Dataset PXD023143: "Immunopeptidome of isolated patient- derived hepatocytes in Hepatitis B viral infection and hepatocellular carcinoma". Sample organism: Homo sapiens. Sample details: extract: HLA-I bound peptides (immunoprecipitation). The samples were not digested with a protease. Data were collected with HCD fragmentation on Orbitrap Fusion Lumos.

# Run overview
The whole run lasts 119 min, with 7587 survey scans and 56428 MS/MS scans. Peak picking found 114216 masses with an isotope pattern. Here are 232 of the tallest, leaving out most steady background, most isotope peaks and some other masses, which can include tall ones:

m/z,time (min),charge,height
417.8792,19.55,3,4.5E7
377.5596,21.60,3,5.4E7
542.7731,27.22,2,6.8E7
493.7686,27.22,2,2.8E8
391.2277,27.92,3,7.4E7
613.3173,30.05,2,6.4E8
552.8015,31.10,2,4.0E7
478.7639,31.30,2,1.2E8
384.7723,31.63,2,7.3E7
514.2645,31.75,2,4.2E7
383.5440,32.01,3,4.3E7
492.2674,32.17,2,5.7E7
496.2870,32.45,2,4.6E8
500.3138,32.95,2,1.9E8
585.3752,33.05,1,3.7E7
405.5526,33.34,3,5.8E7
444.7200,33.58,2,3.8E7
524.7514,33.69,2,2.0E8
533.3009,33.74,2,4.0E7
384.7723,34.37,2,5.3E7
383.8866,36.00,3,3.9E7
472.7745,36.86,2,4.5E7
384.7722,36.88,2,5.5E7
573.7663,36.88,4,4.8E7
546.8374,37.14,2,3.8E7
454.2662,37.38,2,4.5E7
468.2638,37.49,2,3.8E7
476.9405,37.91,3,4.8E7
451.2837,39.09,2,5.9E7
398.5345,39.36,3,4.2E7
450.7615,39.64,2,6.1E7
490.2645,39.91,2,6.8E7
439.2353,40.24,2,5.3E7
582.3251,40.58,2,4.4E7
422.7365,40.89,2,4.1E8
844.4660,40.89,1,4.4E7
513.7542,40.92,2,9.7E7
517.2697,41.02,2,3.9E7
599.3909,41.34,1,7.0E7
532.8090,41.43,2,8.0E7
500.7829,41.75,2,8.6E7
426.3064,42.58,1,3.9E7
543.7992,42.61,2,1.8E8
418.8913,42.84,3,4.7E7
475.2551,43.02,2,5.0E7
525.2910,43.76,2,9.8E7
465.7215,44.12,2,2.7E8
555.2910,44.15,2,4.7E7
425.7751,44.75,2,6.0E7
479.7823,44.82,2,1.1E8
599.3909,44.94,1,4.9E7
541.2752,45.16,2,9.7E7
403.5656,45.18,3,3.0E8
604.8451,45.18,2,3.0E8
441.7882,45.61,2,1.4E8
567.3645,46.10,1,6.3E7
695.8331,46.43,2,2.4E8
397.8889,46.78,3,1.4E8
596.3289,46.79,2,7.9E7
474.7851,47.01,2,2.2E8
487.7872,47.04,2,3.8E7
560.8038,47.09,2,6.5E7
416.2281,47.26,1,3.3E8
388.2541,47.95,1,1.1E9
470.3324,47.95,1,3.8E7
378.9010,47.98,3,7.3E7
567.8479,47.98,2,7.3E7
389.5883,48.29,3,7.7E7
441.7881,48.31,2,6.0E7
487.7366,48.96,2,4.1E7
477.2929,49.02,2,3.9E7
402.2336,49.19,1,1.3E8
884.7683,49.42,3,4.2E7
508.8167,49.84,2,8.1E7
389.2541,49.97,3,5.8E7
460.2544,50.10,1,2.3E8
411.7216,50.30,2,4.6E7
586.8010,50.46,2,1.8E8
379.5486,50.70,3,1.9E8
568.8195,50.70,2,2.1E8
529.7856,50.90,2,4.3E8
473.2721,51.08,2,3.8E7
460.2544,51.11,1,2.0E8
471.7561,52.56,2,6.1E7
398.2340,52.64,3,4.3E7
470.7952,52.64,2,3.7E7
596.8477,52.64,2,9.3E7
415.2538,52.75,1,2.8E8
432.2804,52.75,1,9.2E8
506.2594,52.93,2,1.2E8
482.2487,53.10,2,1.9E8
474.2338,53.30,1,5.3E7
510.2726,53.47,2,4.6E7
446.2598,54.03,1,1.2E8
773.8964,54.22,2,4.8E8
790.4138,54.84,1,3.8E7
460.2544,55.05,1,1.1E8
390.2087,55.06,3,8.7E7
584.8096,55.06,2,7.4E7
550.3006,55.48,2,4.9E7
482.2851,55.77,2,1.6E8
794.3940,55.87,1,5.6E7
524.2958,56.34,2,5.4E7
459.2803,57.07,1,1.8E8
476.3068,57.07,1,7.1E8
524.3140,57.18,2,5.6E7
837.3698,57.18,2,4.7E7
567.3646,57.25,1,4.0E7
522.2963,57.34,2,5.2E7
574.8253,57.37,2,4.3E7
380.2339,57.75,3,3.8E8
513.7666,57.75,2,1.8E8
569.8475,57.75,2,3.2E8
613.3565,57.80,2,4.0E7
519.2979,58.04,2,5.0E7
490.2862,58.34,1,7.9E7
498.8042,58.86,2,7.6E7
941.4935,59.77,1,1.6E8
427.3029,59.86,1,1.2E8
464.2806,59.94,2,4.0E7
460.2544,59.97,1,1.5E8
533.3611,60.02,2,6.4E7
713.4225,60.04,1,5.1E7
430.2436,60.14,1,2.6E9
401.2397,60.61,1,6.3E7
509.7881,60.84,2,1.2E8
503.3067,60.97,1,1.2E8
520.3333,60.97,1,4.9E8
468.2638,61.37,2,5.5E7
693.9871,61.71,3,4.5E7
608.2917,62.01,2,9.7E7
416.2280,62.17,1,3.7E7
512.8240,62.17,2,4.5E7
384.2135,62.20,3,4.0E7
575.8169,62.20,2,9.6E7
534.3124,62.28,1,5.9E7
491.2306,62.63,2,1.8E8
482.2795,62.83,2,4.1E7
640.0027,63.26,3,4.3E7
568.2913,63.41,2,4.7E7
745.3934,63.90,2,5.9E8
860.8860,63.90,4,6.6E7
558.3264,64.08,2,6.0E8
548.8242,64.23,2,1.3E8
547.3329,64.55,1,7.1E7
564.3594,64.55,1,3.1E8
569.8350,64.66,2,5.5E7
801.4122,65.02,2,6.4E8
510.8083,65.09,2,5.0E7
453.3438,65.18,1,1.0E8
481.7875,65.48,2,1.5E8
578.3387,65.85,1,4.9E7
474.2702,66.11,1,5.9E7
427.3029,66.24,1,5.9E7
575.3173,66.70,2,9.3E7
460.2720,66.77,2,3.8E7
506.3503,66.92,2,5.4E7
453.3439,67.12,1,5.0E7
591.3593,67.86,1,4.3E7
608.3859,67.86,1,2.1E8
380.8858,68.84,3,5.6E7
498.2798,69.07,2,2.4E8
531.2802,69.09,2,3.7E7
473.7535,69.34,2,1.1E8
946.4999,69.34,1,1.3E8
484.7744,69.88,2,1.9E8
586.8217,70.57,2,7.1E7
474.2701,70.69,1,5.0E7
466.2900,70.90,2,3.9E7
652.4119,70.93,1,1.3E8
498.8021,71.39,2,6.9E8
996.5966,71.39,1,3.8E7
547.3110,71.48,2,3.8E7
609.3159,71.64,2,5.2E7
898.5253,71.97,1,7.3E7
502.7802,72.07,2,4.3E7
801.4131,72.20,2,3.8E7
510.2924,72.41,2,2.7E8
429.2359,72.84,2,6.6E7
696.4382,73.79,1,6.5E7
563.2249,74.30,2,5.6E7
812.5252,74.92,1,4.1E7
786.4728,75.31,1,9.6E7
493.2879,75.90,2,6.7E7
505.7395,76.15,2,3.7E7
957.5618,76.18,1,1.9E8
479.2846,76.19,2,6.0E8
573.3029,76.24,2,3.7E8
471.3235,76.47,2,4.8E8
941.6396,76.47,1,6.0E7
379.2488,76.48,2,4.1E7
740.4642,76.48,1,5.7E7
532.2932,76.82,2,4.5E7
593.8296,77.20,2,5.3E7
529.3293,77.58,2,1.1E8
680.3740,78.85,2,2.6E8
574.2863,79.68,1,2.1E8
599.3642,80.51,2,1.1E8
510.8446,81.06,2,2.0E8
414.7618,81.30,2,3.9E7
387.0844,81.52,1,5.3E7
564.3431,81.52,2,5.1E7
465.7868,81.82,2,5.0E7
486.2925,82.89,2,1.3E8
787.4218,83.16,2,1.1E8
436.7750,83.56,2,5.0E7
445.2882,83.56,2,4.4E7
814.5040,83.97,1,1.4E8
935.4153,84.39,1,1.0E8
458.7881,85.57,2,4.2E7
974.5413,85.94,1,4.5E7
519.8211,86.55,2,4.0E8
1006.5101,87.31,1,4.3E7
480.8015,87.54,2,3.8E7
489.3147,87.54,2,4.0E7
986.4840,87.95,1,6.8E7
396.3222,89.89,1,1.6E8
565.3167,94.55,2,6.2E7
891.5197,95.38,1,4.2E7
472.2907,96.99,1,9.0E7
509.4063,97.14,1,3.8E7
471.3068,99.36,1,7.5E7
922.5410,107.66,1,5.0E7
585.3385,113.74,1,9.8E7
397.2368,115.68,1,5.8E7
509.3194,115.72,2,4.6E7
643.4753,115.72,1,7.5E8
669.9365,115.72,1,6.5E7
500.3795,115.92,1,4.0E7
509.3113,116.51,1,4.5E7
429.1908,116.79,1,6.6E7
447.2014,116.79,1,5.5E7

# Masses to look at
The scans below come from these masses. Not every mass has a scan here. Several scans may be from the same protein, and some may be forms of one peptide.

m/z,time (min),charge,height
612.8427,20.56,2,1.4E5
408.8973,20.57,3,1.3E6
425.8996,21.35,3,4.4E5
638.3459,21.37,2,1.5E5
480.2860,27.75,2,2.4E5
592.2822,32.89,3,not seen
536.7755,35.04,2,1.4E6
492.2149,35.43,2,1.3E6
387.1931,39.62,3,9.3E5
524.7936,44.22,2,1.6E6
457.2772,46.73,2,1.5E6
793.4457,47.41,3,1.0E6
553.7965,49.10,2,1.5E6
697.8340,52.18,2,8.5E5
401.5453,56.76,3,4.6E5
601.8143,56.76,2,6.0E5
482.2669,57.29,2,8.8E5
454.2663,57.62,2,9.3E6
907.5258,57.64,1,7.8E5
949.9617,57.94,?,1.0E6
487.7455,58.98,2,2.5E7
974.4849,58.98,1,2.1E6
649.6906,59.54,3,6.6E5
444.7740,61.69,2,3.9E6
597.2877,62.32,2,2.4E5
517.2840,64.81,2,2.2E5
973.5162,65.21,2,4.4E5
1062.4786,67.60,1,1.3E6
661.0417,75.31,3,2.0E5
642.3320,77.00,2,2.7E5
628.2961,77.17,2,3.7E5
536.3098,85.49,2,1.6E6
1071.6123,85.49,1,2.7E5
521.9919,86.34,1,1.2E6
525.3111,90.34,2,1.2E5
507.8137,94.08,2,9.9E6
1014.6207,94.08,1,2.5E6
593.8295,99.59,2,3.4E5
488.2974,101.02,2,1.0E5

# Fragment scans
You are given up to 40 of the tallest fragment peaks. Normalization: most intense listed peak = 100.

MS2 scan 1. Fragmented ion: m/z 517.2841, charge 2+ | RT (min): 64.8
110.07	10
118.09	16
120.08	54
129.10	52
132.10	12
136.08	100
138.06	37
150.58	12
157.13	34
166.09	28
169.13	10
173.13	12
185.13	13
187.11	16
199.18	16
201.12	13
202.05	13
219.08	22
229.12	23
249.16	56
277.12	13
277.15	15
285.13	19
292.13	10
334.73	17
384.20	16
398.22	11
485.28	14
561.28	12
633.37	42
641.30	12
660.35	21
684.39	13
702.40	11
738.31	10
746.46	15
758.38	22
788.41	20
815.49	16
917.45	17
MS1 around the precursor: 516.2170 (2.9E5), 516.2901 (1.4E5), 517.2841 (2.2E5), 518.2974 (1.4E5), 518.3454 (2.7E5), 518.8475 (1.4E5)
Rank 1: AM(+15.99)LDDVKIL (prob. 90%)
What each peak is: 132.10 y1 | 219.08 b2 | 485.28 precursor-CH4SO^2 | 684.39 y6-H2O | 702.40 y6 | 815.49 y7
Looks chimeric with: YLFHVQEV (2+), giving 118.09 y1 | 277.15 b2 | 561.28 b4 | 660.35 b5 | 758.38 y6 | 788.41 b6 | 917.45 b7

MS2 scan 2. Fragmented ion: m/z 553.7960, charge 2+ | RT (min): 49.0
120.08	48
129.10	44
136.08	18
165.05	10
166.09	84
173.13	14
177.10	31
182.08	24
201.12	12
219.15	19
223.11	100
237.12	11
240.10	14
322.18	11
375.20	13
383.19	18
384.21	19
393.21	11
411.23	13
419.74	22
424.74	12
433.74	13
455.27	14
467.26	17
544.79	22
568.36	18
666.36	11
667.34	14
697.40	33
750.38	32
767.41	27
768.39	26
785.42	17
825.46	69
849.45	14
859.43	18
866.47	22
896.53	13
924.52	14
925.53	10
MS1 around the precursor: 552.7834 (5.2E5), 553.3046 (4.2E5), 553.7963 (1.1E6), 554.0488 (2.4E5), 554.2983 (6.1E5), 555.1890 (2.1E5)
Rank 1: QQKVAETVGF (prob. 90%)
What each peak is: 120.08 imm F | 166.09 y1 | 173.13 int(TV-CO) | 201.12 int(TV) | 223.11 y2 | 240.10 b2-NH3 | 322.18 y3 | 384.21 b7-H2O^2 | 393.21 b7^2 | 433.74 b8-H2O^2 | 467.26 b4-NH3 | 544.79 precursor-H2O^2 | 666.36 b6-H2O | 667.34 b6-NH3 | 767.41 b7-H2O | 768.39 b7-NH3 | 785.42 b7 | 866.47 b8-H2O

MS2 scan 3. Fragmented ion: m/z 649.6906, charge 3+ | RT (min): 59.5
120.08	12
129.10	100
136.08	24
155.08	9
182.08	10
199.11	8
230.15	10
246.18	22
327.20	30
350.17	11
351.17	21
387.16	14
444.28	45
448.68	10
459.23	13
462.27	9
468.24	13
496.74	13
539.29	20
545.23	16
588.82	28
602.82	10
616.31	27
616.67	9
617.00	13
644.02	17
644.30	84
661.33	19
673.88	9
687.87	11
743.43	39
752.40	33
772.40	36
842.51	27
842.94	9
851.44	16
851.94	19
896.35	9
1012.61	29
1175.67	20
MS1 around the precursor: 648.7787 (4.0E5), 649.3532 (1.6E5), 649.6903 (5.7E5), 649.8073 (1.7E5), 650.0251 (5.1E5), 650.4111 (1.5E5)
Rank 1: RDDTGVKYGLVGLEPTKV (prob. 99%)
What each peak is: 136.08 imm Y | 199.11 int(PT) | 230.15 int(TK) | 246.18 y2 | 327.20 int(PTK) | 387.16 b3 | 444.28 y4 | 459.23 b8-H2O^2 | 462.27 int(KYGL) | 468.24 b8^2 | 496.74 b9^2 | 545.23 b5 | 602.82 b11^2 | 616.31 a6 | 644.02 precursor-NH3^3 | 644.30 b6 | 687.87 b13^2 | 743.43 y7 | 752.40 b14^2 | 772.40 b7 | 842.51 y8 | 842.94 b16-NH3^2 | 851.44 b16^2 | 851.94 b16^2 13C | 1012.61 y10 | 1175.67 y11

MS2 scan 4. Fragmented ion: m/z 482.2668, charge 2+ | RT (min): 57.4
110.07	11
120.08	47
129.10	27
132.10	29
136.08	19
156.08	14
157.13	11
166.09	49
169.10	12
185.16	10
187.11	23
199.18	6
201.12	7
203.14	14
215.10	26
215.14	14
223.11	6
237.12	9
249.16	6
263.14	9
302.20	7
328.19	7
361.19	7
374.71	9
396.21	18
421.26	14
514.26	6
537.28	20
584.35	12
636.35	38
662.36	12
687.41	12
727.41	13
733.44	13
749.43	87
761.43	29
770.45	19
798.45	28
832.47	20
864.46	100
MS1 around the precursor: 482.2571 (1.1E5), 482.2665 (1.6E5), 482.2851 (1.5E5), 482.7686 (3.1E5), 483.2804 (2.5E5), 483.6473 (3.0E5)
Rank 1: VDLVRGSAF (prob. 99%)
What each peak is: 120.08 imm F | 166.09 y1 | 187.11 a2 | 215.10 b2 | 237.12 y2 | 328.19 b3 | 537.28 y5 | 636.35 y6 | 727.41 b7 | 749.43 y7 | 770.45 a8 | 798.45 b8 | 864.46 y8

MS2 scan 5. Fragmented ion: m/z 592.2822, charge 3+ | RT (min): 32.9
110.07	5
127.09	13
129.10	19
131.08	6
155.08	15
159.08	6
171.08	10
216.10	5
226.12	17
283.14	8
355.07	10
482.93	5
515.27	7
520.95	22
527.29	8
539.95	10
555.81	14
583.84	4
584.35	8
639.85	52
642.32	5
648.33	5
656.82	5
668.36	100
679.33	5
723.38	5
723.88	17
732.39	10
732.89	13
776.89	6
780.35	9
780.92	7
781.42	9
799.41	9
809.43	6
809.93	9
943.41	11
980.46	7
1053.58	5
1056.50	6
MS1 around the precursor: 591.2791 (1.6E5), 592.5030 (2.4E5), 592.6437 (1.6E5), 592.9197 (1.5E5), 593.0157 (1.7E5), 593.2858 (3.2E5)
Rank 1: unidentified

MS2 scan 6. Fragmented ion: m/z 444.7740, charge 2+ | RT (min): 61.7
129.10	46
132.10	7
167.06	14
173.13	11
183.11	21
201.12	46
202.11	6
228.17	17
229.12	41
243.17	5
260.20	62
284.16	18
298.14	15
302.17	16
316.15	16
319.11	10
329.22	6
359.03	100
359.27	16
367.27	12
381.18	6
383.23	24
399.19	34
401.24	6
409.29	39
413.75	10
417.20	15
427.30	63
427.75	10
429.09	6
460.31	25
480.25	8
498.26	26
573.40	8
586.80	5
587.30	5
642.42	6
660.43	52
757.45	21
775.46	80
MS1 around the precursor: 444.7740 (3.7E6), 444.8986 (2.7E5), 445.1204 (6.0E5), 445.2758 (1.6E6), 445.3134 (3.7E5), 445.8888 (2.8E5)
Rank 1: IDSLTVKI (prob. 99%)
What each peak is: 132.10 y1 | 201.12 a2 | 228.17 int(VK) | 229.12 b2 | 243.17 y2-NH3 | 260.20 y2 | 284.16 int(SLT-H2O) | 298.14 b3-H2O | 302.17 int(SLT) | 316.15 b3 | 329.22 int(TVK) | 359.27 y3 | 401.24 int(SLTV) | 417.20 int(DSLT) | 460.31 y4 | 573.40 y5 | 642.42 y6-H2O | 660.43 y6 | 757.45 b7 | 775.46 y7

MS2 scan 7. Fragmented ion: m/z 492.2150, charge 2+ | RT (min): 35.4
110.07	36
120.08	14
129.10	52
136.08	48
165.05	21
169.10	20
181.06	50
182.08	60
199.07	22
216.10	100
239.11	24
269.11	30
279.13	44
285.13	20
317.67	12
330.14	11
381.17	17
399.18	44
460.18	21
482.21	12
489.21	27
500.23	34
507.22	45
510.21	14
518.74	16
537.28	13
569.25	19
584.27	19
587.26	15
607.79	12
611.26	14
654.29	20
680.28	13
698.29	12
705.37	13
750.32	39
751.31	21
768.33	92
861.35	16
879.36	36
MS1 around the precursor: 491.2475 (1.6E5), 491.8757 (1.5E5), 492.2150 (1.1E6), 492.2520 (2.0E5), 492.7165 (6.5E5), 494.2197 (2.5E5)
Rank 1: SQNFHTSY (prob. 99%)
What each peak is: 110.07 imm H | 120.08 imm F | 136.08 imm Y | 182.08 y1 | 199.07 b2-NH3 | 216.10 b2 | 239.11 int(HT) | 269.11 y2 | 285.13 int(FH) | 330.14 b3 | 399.18 int(NFH) | 460.18 b4-NH3 | 489.21 y4-H2O | 500.23 int(NFHT) | 507.22 y4 | 654.29 y5 | 698.29 b6-NH3 | 750.32 y6-H2O | 768.33 y6 | 879.36 y7-NH3

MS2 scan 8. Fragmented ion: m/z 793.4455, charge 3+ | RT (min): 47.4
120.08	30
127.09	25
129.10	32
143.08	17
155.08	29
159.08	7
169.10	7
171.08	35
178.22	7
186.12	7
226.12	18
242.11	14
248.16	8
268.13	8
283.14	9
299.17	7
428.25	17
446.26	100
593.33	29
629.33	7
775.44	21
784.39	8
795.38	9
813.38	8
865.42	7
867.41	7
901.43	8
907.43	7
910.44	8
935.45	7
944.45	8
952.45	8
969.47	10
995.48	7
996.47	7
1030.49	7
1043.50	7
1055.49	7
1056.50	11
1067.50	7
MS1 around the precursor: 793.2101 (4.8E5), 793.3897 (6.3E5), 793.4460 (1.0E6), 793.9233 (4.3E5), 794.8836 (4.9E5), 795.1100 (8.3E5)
Rank 1: unassigned

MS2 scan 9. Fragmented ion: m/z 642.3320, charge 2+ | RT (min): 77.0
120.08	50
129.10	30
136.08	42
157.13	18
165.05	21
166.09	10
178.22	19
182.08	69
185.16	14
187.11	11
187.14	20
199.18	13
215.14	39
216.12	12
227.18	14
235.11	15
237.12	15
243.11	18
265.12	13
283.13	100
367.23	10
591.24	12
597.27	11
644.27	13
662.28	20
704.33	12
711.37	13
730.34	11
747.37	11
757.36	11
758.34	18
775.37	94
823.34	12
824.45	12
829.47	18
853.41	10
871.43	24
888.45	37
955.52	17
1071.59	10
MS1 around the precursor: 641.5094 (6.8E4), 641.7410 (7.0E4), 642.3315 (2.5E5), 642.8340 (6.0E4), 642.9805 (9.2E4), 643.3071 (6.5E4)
Rank 1: ALM(+15.99)ESNLIITY (prob. 99%)
What each peak is: 136.08 imm Y | 157.13 a2 | 182.08 y1 | 187.14 int(IT-CO) | 199.18 int(LI-CO) | 215.14 int(IT) | 227.18 int(LI) | 265.12 y2-H2O | 283.13 y2 | 644.27 b6-H2O | 662.28 b6 | 711.37 b7-CH4SO | 747.37 a7 | 757.36 b7-H2O | 758.34 b7-NH3 | 775.37 b7 | 824.45 b8-CH4SO | 871.43 b8-NH3 | 888.45 b8

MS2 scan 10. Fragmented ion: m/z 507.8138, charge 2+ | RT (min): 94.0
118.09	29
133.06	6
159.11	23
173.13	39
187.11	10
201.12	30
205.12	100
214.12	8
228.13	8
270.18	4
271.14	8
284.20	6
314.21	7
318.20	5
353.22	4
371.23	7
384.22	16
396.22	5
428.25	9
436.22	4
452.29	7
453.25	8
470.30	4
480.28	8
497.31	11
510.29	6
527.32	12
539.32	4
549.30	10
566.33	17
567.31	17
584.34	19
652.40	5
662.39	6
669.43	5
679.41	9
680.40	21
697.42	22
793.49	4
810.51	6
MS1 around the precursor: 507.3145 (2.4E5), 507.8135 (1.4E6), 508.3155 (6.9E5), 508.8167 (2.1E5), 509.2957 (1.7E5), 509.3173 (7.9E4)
Rank 1: SLINVGLISV (prob. 99%)
What each peak is: 118.09 y1 | 173.13 a2 | 187.11 y2-H2O | 201.12 b2 | 205.12 y2 | 214.12 int(NV) | 228.13 int(IN) | 270.18 int(VGL) | 271.14 int(NVG) | 284.20 int(GLI) | 314.21 b3 | 318.20 y3 | 371.23 int(GLIS) | 384.22 int(INVG) | 428.25 b4 | 470.30 y5-H2O | 510.29 b5-NH3 | 527.32 b5 | 566.33 b6-H2O | 567.31 b6-NH3 | 584.34 b6 | 669.43 a7 | 679.41 b7-H2O | 680.40 b7-NH3 | 697.42 b7 | 793.49 b8-NH3 | 810.51 b8

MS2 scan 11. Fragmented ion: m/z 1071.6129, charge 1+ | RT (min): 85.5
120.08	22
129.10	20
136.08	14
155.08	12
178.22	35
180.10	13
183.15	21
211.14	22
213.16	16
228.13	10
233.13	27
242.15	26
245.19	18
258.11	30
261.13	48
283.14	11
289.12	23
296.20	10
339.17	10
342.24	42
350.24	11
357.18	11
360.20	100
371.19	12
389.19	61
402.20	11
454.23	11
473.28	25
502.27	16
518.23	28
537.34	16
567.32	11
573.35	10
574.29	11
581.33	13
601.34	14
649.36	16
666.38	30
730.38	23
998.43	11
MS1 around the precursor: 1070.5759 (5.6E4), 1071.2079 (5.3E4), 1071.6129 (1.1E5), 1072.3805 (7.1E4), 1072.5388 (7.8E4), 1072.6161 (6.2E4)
Rank 1: VLM(+15.99)LQEPLL (prob. 99%)
What each peak is: 213.16 b2 | 245.19 y2 | 296.20 b3-CH4SO | 342.24 y3 | 360.20 b3 | 371.19 int(LQE) | 389.19 int(M(+15.99)LQ) | 473.28 b4 | 502.27 int(LM(+15.99)LQ) | 518.23 int(M(+15.99)LQE) | 537.34 b5-CH4SO | 581.33 y5-H2O | 601.34 b5 | 666.38 b6-CH4SO | 730.38 b6

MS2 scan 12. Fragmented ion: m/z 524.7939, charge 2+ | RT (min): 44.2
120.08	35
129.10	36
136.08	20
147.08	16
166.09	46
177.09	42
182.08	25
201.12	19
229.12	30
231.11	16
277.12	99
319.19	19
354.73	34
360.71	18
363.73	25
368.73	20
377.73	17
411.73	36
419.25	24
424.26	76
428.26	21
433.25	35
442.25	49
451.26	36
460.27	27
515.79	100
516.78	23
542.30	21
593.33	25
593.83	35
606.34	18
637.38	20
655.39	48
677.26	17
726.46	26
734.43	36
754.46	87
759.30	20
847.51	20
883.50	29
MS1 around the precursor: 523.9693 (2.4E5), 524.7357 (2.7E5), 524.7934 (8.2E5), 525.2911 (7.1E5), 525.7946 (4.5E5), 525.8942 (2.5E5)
Rank 1: EQRKIVEF (prob. 99%)
What each peak is: 120.08 imm F | 166.09 y1 | 201.12 int(VE-CO) | 229.12 int(VE) | 277.12 y2-H2O | 319.19 b5-H2O^2 | 368.73 b6-H2O^2 | 377.73 b6^2 | 433.25 b7-H2O^2 | 442.25 b7^2 | 460.27 y7^2 | 515.79 precursor-H2O^2 | 542.30 b4 | 637.38 b5-H2O | 655.39 b5 | 726.46 a6 | 754.46 b6 | 883.50 b7

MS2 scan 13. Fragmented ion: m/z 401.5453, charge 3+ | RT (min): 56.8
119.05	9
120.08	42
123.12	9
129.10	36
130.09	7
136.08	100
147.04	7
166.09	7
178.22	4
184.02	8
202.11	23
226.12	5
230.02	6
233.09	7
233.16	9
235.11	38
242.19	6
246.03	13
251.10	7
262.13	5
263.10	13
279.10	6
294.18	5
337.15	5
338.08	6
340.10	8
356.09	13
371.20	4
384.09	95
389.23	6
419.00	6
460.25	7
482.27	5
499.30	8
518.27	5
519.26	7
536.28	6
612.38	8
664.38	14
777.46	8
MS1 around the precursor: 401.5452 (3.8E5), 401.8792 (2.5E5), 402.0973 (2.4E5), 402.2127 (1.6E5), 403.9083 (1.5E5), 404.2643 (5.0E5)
Rank 1: YDFLKQNKF (prob. 99%)
What each peak is: 120.08 imm F | 136.08 imm Y | 166.09 y1 | 251.10 a2 | 279.10 b2 | 294.18 y2 | 371.20 int(KQN) | 389.23 y6^2 | 499.30 int(KQNK) | 518.27 y4-H2O | 519.26 y4-NH3 | 536.28 y4 | 664.38 y5 | 777.46 y6

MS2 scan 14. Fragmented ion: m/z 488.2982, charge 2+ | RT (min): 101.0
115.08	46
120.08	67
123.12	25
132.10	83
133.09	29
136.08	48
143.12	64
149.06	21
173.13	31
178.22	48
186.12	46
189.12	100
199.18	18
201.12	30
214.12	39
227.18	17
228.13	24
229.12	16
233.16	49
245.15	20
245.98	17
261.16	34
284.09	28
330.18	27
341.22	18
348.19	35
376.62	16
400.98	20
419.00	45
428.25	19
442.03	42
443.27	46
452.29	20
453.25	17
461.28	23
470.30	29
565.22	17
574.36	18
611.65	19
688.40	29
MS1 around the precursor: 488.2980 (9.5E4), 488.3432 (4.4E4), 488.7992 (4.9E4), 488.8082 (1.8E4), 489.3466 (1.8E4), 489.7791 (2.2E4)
Rank 1: FLSLINVGL (prob. 99%)
What each peak is: 120.08 imm F | 132.10 y1 | 189.12 y2 | 233.16 a2 | 261.16 b2 | 330.18 b3-H2O | 341.22 int(LIN) | 348.19 b3 | 428.25 int(SLIN) | 443.27 b4-H2O | 461.28 b4 | 574.36 b5 | 688.40 b6

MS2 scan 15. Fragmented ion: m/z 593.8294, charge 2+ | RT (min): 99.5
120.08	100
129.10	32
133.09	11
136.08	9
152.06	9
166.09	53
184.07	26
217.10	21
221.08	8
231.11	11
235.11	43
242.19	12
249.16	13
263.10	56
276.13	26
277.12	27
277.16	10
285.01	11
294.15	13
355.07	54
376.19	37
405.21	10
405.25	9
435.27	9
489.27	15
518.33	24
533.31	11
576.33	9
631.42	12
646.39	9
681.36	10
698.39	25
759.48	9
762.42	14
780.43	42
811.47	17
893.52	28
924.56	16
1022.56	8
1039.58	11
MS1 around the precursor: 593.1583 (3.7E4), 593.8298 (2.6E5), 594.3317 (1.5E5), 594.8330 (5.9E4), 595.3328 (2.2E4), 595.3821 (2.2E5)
Rank 1: FDLLKYIQF (prob. 99%)
What each peak is: 120.08 imm F | 136.08 imm Y | 166.09 y1 | 235.11 a2 | 242.19 int(LK) | 249.16 int(YI-CO) | 263.10 b2 | 276.13 y2-H2O | 277.12 y2-NH3 | 277.16 int(YI) | 294.15 y2 | 376.19 b3 | 405.21 int(YIQ) | 405.25 int(LKY) | 489.27 b4 | 518.33 int(LLKY) | 533.31 int(KYIQ) | 681.36 y5-NH3 | 698.39 y5 | 762.42 b6-H2O | 780.43 b6 | 811.47 y6 | 893.52 b7 | 924.56 y7 | 1022.56 y8-NH3 | 1039.58 y8

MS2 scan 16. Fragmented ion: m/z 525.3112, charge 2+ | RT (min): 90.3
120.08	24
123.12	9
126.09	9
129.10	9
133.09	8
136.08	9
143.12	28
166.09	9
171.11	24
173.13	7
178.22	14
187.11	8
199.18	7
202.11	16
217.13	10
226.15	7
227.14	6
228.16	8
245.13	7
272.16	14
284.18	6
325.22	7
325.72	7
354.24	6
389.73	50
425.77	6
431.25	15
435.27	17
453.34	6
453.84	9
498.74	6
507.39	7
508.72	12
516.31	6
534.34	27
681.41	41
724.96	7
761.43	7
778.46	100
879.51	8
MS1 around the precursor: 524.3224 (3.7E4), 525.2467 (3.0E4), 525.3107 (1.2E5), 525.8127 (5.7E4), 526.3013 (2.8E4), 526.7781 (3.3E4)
Rank 1: GLTPFVFRL (prob. 99%)
What each peak is: 120.08 imm F | 143.12 a2 | 171.11 b2 | 217.13 int(PF-CO) | 245.13 int(PF) | 272.16 b3 | 389.73 y6^2 | 431.25 y7-H2O^2 | 435.27 y3 | 516.31 precursor-H2O^2 | 534.34 y4 | 681.41 y5 | 761.43 y6-NH3 | 778.46 y6 | 879.51 y7

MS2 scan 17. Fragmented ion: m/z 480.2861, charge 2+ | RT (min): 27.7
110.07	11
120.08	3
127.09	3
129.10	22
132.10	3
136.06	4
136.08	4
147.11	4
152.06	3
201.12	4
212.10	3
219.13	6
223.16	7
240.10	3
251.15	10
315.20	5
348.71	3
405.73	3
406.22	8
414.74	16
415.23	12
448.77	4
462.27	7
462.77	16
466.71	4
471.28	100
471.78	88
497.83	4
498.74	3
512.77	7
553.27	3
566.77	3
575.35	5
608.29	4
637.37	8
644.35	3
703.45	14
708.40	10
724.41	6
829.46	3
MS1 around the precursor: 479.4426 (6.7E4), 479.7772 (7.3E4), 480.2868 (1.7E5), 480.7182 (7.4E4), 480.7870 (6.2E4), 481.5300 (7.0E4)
Rank 1: QQKRLSSL (prob. 70%) or QQKLRSSL (prob. 15%)
More than one peptide fits the precursor and some of the fragments.
What each peak is, taking the likeliest candidate: 132.10 y1 | 201.12 y2-H2O | 219.13 y2 | 240.10 b2-NH3 | 405.73 b7-H2O^2 | 406.22 b7-NH3^2 | 414.74 b7^2 | 471.28 precursor-H2O^2 | 471.78 precursor-NH3^2 | 575.35 y5 | 637.37 b5-NH3 | 703.45 y6 | 724.41 b6-NH3

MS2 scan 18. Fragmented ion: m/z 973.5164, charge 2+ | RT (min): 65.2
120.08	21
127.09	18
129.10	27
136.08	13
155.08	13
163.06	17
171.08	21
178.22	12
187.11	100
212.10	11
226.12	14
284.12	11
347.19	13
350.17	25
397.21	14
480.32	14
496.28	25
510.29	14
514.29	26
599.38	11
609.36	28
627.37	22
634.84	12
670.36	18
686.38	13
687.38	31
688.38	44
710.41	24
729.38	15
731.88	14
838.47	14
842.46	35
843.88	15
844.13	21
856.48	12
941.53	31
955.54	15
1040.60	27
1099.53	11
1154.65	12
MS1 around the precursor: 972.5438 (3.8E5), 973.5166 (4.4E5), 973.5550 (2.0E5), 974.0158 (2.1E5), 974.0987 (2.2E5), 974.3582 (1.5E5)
Rank 1: KEVGDVTIVVNNAGTVYPA (prob. 99%)
What each peak is: 136.08 imm Y | 187.11 y2 | 350.17 y3 | 397.21 b4-NH3 | 634.84 b12^2 | 670.36 b13^2 | 729.38 b7 | 842.46 b8 | 941.53 b9 | 1040.60 b10 | 1154.65 b11

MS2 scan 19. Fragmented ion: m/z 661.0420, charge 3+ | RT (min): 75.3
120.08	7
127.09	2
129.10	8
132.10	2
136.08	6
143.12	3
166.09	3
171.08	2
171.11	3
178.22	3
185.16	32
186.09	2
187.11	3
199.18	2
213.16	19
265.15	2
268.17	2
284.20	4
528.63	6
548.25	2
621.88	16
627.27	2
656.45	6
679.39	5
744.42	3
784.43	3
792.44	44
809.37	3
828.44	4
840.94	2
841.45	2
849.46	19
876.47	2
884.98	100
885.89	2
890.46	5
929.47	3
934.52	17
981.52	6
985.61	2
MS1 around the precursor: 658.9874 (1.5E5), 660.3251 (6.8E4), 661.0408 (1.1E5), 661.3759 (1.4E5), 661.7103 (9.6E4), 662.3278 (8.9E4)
Rank 1: IVANPEDTRSLEARIIAL (prob. 99%)
What each peak is: 132.10 y1 | 143.12 int(VA-CO) | 171.11 int(VA) | 185.16 a2 | 186.09 int(AN) | 213.16 b2 | 284.20 b3 | 621.88 y11^2 | 656.45 y6 | 679.39 y12^2 | 792.44 y14^2 | 840.94 y15-NH3^2 | 841.45 y15-NH3^2 13C | 849.46 y15^2 | 876.47 y16-NH3^2 | 884.98 y16^2 | 934.52 y17^2 | 985.61 y9

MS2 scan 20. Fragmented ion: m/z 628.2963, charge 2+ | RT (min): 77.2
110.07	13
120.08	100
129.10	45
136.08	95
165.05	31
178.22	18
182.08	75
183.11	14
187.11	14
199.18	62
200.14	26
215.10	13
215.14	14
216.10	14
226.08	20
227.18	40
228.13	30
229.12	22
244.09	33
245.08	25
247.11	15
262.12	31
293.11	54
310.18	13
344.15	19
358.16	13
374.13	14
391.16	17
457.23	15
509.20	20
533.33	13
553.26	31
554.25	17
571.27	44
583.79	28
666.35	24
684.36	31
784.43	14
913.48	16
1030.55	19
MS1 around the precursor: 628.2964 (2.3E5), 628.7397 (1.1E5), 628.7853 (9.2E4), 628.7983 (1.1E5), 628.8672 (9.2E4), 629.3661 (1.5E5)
Rank 1: QVVDEIFNEY (prob. 90%)
What each peak is: 120.08 imm F | 136.08 imm Y | 182.08 y1 | 187.11 int(VD-CO) | 200.14 a2 | 215.10 int(VD) | 216.10 int(NE-CO) | 226.08 int(NE-H2O) | 228.13 b2 | 244.09 int(NE) | 245.08 int(DE) | 262.12 int(FN) | 293.11 y2-H2O | 310.18 b3-NH3 | 344.15 int(VDE) | 358.16 int(DEI) | 391.16 int(FNE) | 457.23 int(VDEI) | 553.26 b5-H2O | 554.25 b5-NH3 | 571.27 b5 | 666.35 b6-H2O | 684.36 b6

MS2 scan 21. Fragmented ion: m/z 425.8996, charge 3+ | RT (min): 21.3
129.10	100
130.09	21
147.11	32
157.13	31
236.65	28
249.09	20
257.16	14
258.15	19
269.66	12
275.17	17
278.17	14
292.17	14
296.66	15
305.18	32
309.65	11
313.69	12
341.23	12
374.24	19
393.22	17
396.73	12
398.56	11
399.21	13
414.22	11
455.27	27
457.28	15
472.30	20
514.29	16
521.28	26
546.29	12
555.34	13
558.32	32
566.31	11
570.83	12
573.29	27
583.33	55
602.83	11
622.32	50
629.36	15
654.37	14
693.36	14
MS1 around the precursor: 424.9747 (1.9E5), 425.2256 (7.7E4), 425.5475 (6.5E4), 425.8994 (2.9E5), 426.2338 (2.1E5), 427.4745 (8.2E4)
Rank 1: ALRNQATM(+15.99)VQK (prob. 99%)
What each peak is: 129.10 y1-H2O | 130.09 y1-NH3 | 147.11 y1 | 157.13 a2 | 249.09 int(TM(+15.99)) | 257.16 y2-H2O | 258.15 y2-NH3 | 275.17 y2 | 292.17 b5^2 | 341.23 b3 | 374.24 y3 | 399.21 int(RNQ) | 455.27 b4 | 457.28 y4-CH4SO | 514.29 y9-CH4SO^2 | 521.28 y4 | 546.29 y9^2 | 555.34 a5 | 558.32 y5-CH4SO | 566.31 b5-NH3 | 570.83 y10-CH4SO^2 | 583.33 b5 | 602.83 y10^2 | 622.32 y5 | 629.36 y6-CH4SO | 654.37 b6 | 693.36 y6

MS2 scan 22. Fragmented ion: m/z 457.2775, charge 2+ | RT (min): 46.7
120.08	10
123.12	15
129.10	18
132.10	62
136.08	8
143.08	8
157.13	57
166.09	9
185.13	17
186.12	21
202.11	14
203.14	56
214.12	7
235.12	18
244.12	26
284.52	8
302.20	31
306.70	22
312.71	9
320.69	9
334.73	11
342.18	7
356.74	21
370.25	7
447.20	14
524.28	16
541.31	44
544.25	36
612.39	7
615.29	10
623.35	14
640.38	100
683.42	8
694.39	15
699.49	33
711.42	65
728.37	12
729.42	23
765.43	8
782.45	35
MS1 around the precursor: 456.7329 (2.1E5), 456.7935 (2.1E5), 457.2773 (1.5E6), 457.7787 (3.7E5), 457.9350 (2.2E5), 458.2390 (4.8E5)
Rank 1: KQIGNVAAL (prob. 99%)
What each peak is: 132.10 y1 | 143.08 int(AA) | 185.13 y2-H2O | 186.12 int(NV-CO) | 203.14 y2 | 214.12 int(NV) | 320.69 b6^2 | 342.18 int(GNVA) | 370.25 b3 | 524.28 b5-NH3 | 541.31 b5 | 623.35 b6-NH3 | 640.38 b6 | 683.42 a7 | 694.39 b7-NH3 | 711.42 b7 | 765.43 b8-NH3 | 782.45 b8

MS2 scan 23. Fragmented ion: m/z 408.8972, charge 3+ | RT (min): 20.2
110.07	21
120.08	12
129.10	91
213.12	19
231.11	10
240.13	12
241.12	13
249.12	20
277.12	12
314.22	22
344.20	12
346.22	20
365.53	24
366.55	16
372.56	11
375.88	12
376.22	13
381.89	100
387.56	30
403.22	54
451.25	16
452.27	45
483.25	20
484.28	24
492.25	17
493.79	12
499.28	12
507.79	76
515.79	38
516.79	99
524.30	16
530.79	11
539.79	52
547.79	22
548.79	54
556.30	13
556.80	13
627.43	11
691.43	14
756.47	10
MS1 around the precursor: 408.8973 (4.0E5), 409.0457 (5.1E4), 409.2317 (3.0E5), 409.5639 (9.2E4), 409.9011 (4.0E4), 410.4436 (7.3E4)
Rank 1: KEFEKRKM(+15.99)L (prob. 90%)
What each peak is: 120.08 imm F | 240.13 b2-H2O | 241.12 b2-NH3 | 314.22 y5-CH4SO^2 | 346.22 y5^2 | 387.56 precursor-CH4SO^3 | 403.22 precursor-NH3^3 | 452.27 y7-CH4SO^2 | 484.28 y7^2 | 516.79 y8-CH4SO^2 | 539.79 y8-H2O^2 | 548.79 y8^2 | 627.43 y5-CH4SO | 691.43 y5 | 756.47 y6-CH4SO

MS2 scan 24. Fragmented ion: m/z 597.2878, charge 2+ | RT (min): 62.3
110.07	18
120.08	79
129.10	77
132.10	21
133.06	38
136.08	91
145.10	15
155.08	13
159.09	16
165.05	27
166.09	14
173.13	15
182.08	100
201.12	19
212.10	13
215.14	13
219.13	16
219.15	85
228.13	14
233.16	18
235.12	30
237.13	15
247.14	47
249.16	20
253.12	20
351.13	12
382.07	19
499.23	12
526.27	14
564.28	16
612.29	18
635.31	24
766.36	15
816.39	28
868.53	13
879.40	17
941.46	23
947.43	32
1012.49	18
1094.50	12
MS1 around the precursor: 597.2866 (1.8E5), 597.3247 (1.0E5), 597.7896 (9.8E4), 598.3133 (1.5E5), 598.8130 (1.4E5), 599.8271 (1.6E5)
Rank 1: VFMPHVTEAY (prob. 99%)
What each peak is: 110.07 imm H | 120.08 imm F | 136.08 imm Y | 173.13 int(VT-CO) | 182.08 y1 | 201.12 int(VT) | 219.15 a2 | 235.12 int(PH) | 237.13 int(HV) | 247.14 b2 | 253.12 y2 | 564.28 int(PHVTE) | 612.29 b5 | 635.31 int(PHVTEA) | 816.39 y7 | 941.46 b8 | 947.43 y8 | 1012.49 b9 | 1094.50 y9

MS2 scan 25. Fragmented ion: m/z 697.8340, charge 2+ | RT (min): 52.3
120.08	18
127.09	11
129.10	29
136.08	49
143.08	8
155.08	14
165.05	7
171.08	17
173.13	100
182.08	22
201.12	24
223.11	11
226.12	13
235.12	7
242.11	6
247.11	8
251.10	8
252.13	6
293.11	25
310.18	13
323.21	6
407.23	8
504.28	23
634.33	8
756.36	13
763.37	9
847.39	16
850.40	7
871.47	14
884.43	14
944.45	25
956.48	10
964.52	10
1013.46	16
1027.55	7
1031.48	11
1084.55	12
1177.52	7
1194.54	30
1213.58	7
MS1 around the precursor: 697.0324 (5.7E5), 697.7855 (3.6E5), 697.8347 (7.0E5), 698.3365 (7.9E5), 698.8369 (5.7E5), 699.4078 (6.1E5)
Rank 1: SIYSPHTGIQEY (prob. 99%)
What each peak is: 136.08 imm Y | 173.13 a2 | 182.08 y1 | 201.12 b2 | 223.11 int(YS-CO) | 235.12 int(PH) | 251.10 int(YS) | 293.11 y2-H2O | 634.33 int(PHTGIQ) | 847.39 y7 | 944.45 y8 | 956.48 b9 | 1013.46 y9-H2O | 1031.48 y9 | 1084.55 b10 | 1177.52 y10-NH3 | 1194.54 y10 | 1213.58 b11

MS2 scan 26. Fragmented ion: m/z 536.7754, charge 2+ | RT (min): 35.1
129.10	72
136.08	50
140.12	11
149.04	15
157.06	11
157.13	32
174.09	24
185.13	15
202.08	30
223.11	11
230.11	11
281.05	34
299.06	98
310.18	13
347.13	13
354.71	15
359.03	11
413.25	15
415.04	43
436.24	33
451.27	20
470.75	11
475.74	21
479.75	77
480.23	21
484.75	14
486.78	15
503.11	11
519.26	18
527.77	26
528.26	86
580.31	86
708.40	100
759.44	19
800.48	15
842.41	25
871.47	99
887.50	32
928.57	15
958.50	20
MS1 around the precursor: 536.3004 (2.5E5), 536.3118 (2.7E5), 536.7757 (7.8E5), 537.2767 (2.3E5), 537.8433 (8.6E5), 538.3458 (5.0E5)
Rank 1: NSYKERYL (prob. 99%)
What each peak is: 136.08 imm Y | 174.09 a2 | 202.08 b2 | 347.13 b3-H2O | 354.71 y5^2 | 436.24 y6^2 | 451.27 y3 | 470.75 y7-H2O^2 | 479.75 y7^2 | 527.77 precursor-H2O^2 | 528.26 precursor-NH3^2 | 580.31 y4 | 708.40 y5 | 871.47 y6 | 958.50 y7

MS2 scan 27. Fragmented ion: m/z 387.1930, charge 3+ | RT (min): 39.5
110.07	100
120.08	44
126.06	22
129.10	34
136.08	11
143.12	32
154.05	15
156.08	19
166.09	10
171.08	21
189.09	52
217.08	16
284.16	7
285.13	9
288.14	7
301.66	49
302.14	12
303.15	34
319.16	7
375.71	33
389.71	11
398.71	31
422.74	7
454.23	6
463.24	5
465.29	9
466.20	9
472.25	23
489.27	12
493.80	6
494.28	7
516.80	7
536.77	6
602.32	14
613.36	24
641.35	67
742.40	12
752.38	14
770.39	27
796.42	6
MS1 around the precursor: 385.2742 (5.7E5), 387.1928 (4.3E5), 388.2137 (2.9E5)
Rank 1: SEFLRSHHF (prob. 99%)
What each peak is: 110.07 imm H | 120.08 imm F | 166.09 y1 | 189.09 a2 | 217.08 b2 | 285.13 y2-H2O | 303.15 y2 | 389.71 y6-H2O^2 | 398.71 y6^2 | 463.24 y7-H2O^2 | 472.25 y7^2 | 494.28 int(LRSH) | 536.77 y8^2 | 796.42 y6

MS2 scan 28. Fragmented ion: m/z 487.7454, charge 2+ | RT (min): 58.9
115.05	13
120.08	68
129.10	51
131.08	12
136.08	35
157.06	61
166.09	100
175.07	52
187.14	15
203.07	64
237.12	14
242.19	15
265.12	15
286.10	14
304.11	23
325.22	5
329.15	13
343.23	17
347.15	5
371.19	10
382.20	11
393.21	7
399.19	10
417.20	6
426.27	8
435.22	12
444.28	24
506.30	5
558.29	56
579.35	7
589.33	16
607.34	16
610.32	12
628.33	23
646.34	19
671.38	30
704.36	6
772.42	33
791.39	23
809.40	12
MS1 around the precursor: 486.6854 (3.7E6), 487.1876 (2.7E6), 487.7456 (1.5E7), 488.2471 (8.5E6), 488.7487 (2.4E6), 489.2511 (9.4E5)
Rank 1: SDTLKTYF (prob. 99%)
What each peak is: 120.08 imm F | 136.08 imm Y | 166.09 y1 | 175.07 a2 | 203.07 b2 | 237.12 int(TY-CO) | 242.19 int(LK) | 265.12 int(TY) | 286.10 b3-H2O | 304.11 b3 | 325.22 int(TLK-H2O) | 329.15 y2 | 343.23 int(TLK) | 393.21 int(KTY) | 399.19 b4-H2O | 417.20 b4 | 435.22 y7-H2O^2 | 444.28 int(TLKT) | 506.30 int(LKTY) | 558.29 y4 | 628.33 b6-H2O | 646.34 b6 | 671.38 y5 | 772.42 y6 | 791.39 b7-H2O | 809.40 b7

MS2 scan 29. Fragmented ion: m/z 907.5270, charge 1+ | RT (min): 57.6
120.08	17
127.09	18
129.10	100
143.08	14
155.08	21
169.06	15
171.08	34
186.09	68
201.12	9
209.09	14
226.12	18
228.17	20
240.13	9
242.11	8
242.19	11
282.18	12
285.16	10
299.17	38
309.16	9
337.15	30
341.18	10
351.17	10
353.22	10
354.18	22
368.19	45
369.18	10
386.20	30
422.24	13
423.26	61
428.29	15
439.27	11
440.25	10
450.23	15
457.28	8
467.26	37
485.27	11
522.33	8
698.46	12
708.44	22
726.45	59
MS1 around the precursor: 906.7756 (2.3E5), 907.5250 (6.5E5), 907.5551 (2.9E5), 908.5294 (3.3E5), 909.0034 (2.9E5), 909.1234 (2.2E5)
Rank 1: GQLSVKLY (prob. 99%)
What each peak is: 186.09 b2 | 201.12 int(LS) | 228.17 int(VK) | 242.19 int(KL) | 299.17 b3 | 368.19 b4-H2O | 369.18 b4-NH3 | 386.20 b4 | 423.26 y3 | 428.29 int(LSVK) | 457.28 a5 | 467.26 b5-H2O | 485.27 b5 | 522.33 y4 | 698.46 a7 | 708.44 b7-H2O | 726.45 b7

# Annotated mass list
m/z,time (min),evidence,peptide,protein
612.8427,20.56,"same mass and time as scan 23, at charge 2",KEFEKRKM(+15.99)L,SUCLG1
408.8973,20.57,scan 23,KEFEKRKM(+15.99)L,SUCLG1
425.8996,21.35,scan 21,ALRNQATM(+15.99)VQK,DGKZ
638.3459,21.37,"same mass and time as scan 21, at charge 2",ALRNQATM(+15.99)VQK,DGKZ
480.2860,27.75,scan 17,QQKRLSSL (uncertain),-
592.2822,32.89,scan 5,unassigned,-
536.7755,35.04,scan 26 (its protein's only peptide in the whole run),NSYKERYL,DNASE1 (rests on one peptide)
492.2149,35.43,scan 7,SQNFHTSY,MACF1
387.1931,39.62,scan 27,SEFLRSHHF,AKAP10
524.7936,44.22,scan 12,EQRKIVEF,ATP1A1
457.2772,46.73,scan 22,KQIGNVAAL,RTCB
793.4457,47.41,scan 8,unassigned,-
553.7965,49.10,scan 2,QQKVAETVGF,SLC43A1
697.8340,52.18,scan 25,SIYSPHTGIQEY,CPQ
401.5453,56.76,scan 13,YDFLKQNKF,HIPK1 (or a close relative)
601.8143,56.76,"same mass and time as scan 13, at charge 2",YDFLKQNKF,HIPK1 (or a close relative)
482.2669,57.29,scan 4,VDLVRGSAF,PHTF2
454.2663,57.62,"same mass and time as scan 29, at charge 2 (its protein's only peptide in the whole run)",GQLSVKLY,C8G (rests on one peptide)
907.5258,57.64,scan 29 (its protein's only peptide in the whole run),GQLSVKLY,C8G (rests on one peptide)
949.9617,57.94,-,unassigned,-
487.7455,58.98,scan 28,SDTLKTYF,PDCD10
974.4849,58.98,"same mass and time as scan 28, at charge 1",SDTLKTYF,PDCD10
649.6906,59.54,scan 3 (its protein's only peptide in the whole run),RDDTGVKYGLVGLEPTKV,SPRYD4 (rests on one peptide)
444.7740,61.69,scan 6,IDSLTVKI,RPN1
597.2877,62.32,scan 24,VFMPHVTEAY,UBA7
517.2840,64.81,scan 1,AM(+15.99)LDDVKIL,ANGPTL3
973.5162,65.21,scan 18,KEVGDVTIVVNNAGTVYPA,HSD17B13
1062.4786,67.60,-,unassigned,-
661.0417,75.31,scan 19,IVANPEDTRSLEARIIAL,MRPS15
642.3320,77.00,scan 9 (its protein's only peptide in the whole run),ALM(+15.99)ESNLIITY,MFSD2A (rests on one peptide)
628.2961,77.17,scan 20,QVVDEIFNEY,RTCB
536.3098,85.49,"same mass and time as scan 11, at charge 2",VLM(+15.99)LQEPLL,RPN1
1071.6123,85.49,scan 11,VLM(+15.99)LQEPLL,RPN1
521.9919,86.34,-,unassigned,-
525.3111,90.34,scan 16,GLTPFVFRL,PHTF2
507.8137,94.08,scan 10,SLINVGLISV,ANP32B
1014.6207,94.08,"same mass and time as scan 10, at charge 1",SLINVGLISV,ANP32B
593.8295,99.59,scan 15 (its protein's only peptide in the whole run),FDLLKYIQF,FMO4 (or a close relative) (rests on one peptide)
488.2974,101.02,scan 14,FLSLINVGL,ANP32B

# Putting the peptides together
- Scans 4 and 16: 2 peptides of Protein PHTF2 (PHTF2, Q8N3S3). These scans cover residues 91-99 and 511-519 of its 785 residues.
- Scans 6 and 11: 2 peptides of Dolichyl-diphosphooligosaccharide--protein glycosyltransferase subunit 1 (RPN1, P04843). These scans cover residues 365-372 and 433-441 of its 607 residues.
- Scans 10 and 14: 2 peptides of Acidic leucine-rich nuclear phosphoprotein 32 family member B (ANP32B, Q92688). These scans cover residues 46-57 of its 251 residues.
- Scans 20 and 22: 2 peptides of RNA-splicing ligase RtcB homolog (RTCB, Q9Y3I0). These scans cover residues 67-75 and 232-241 of its 505 residues.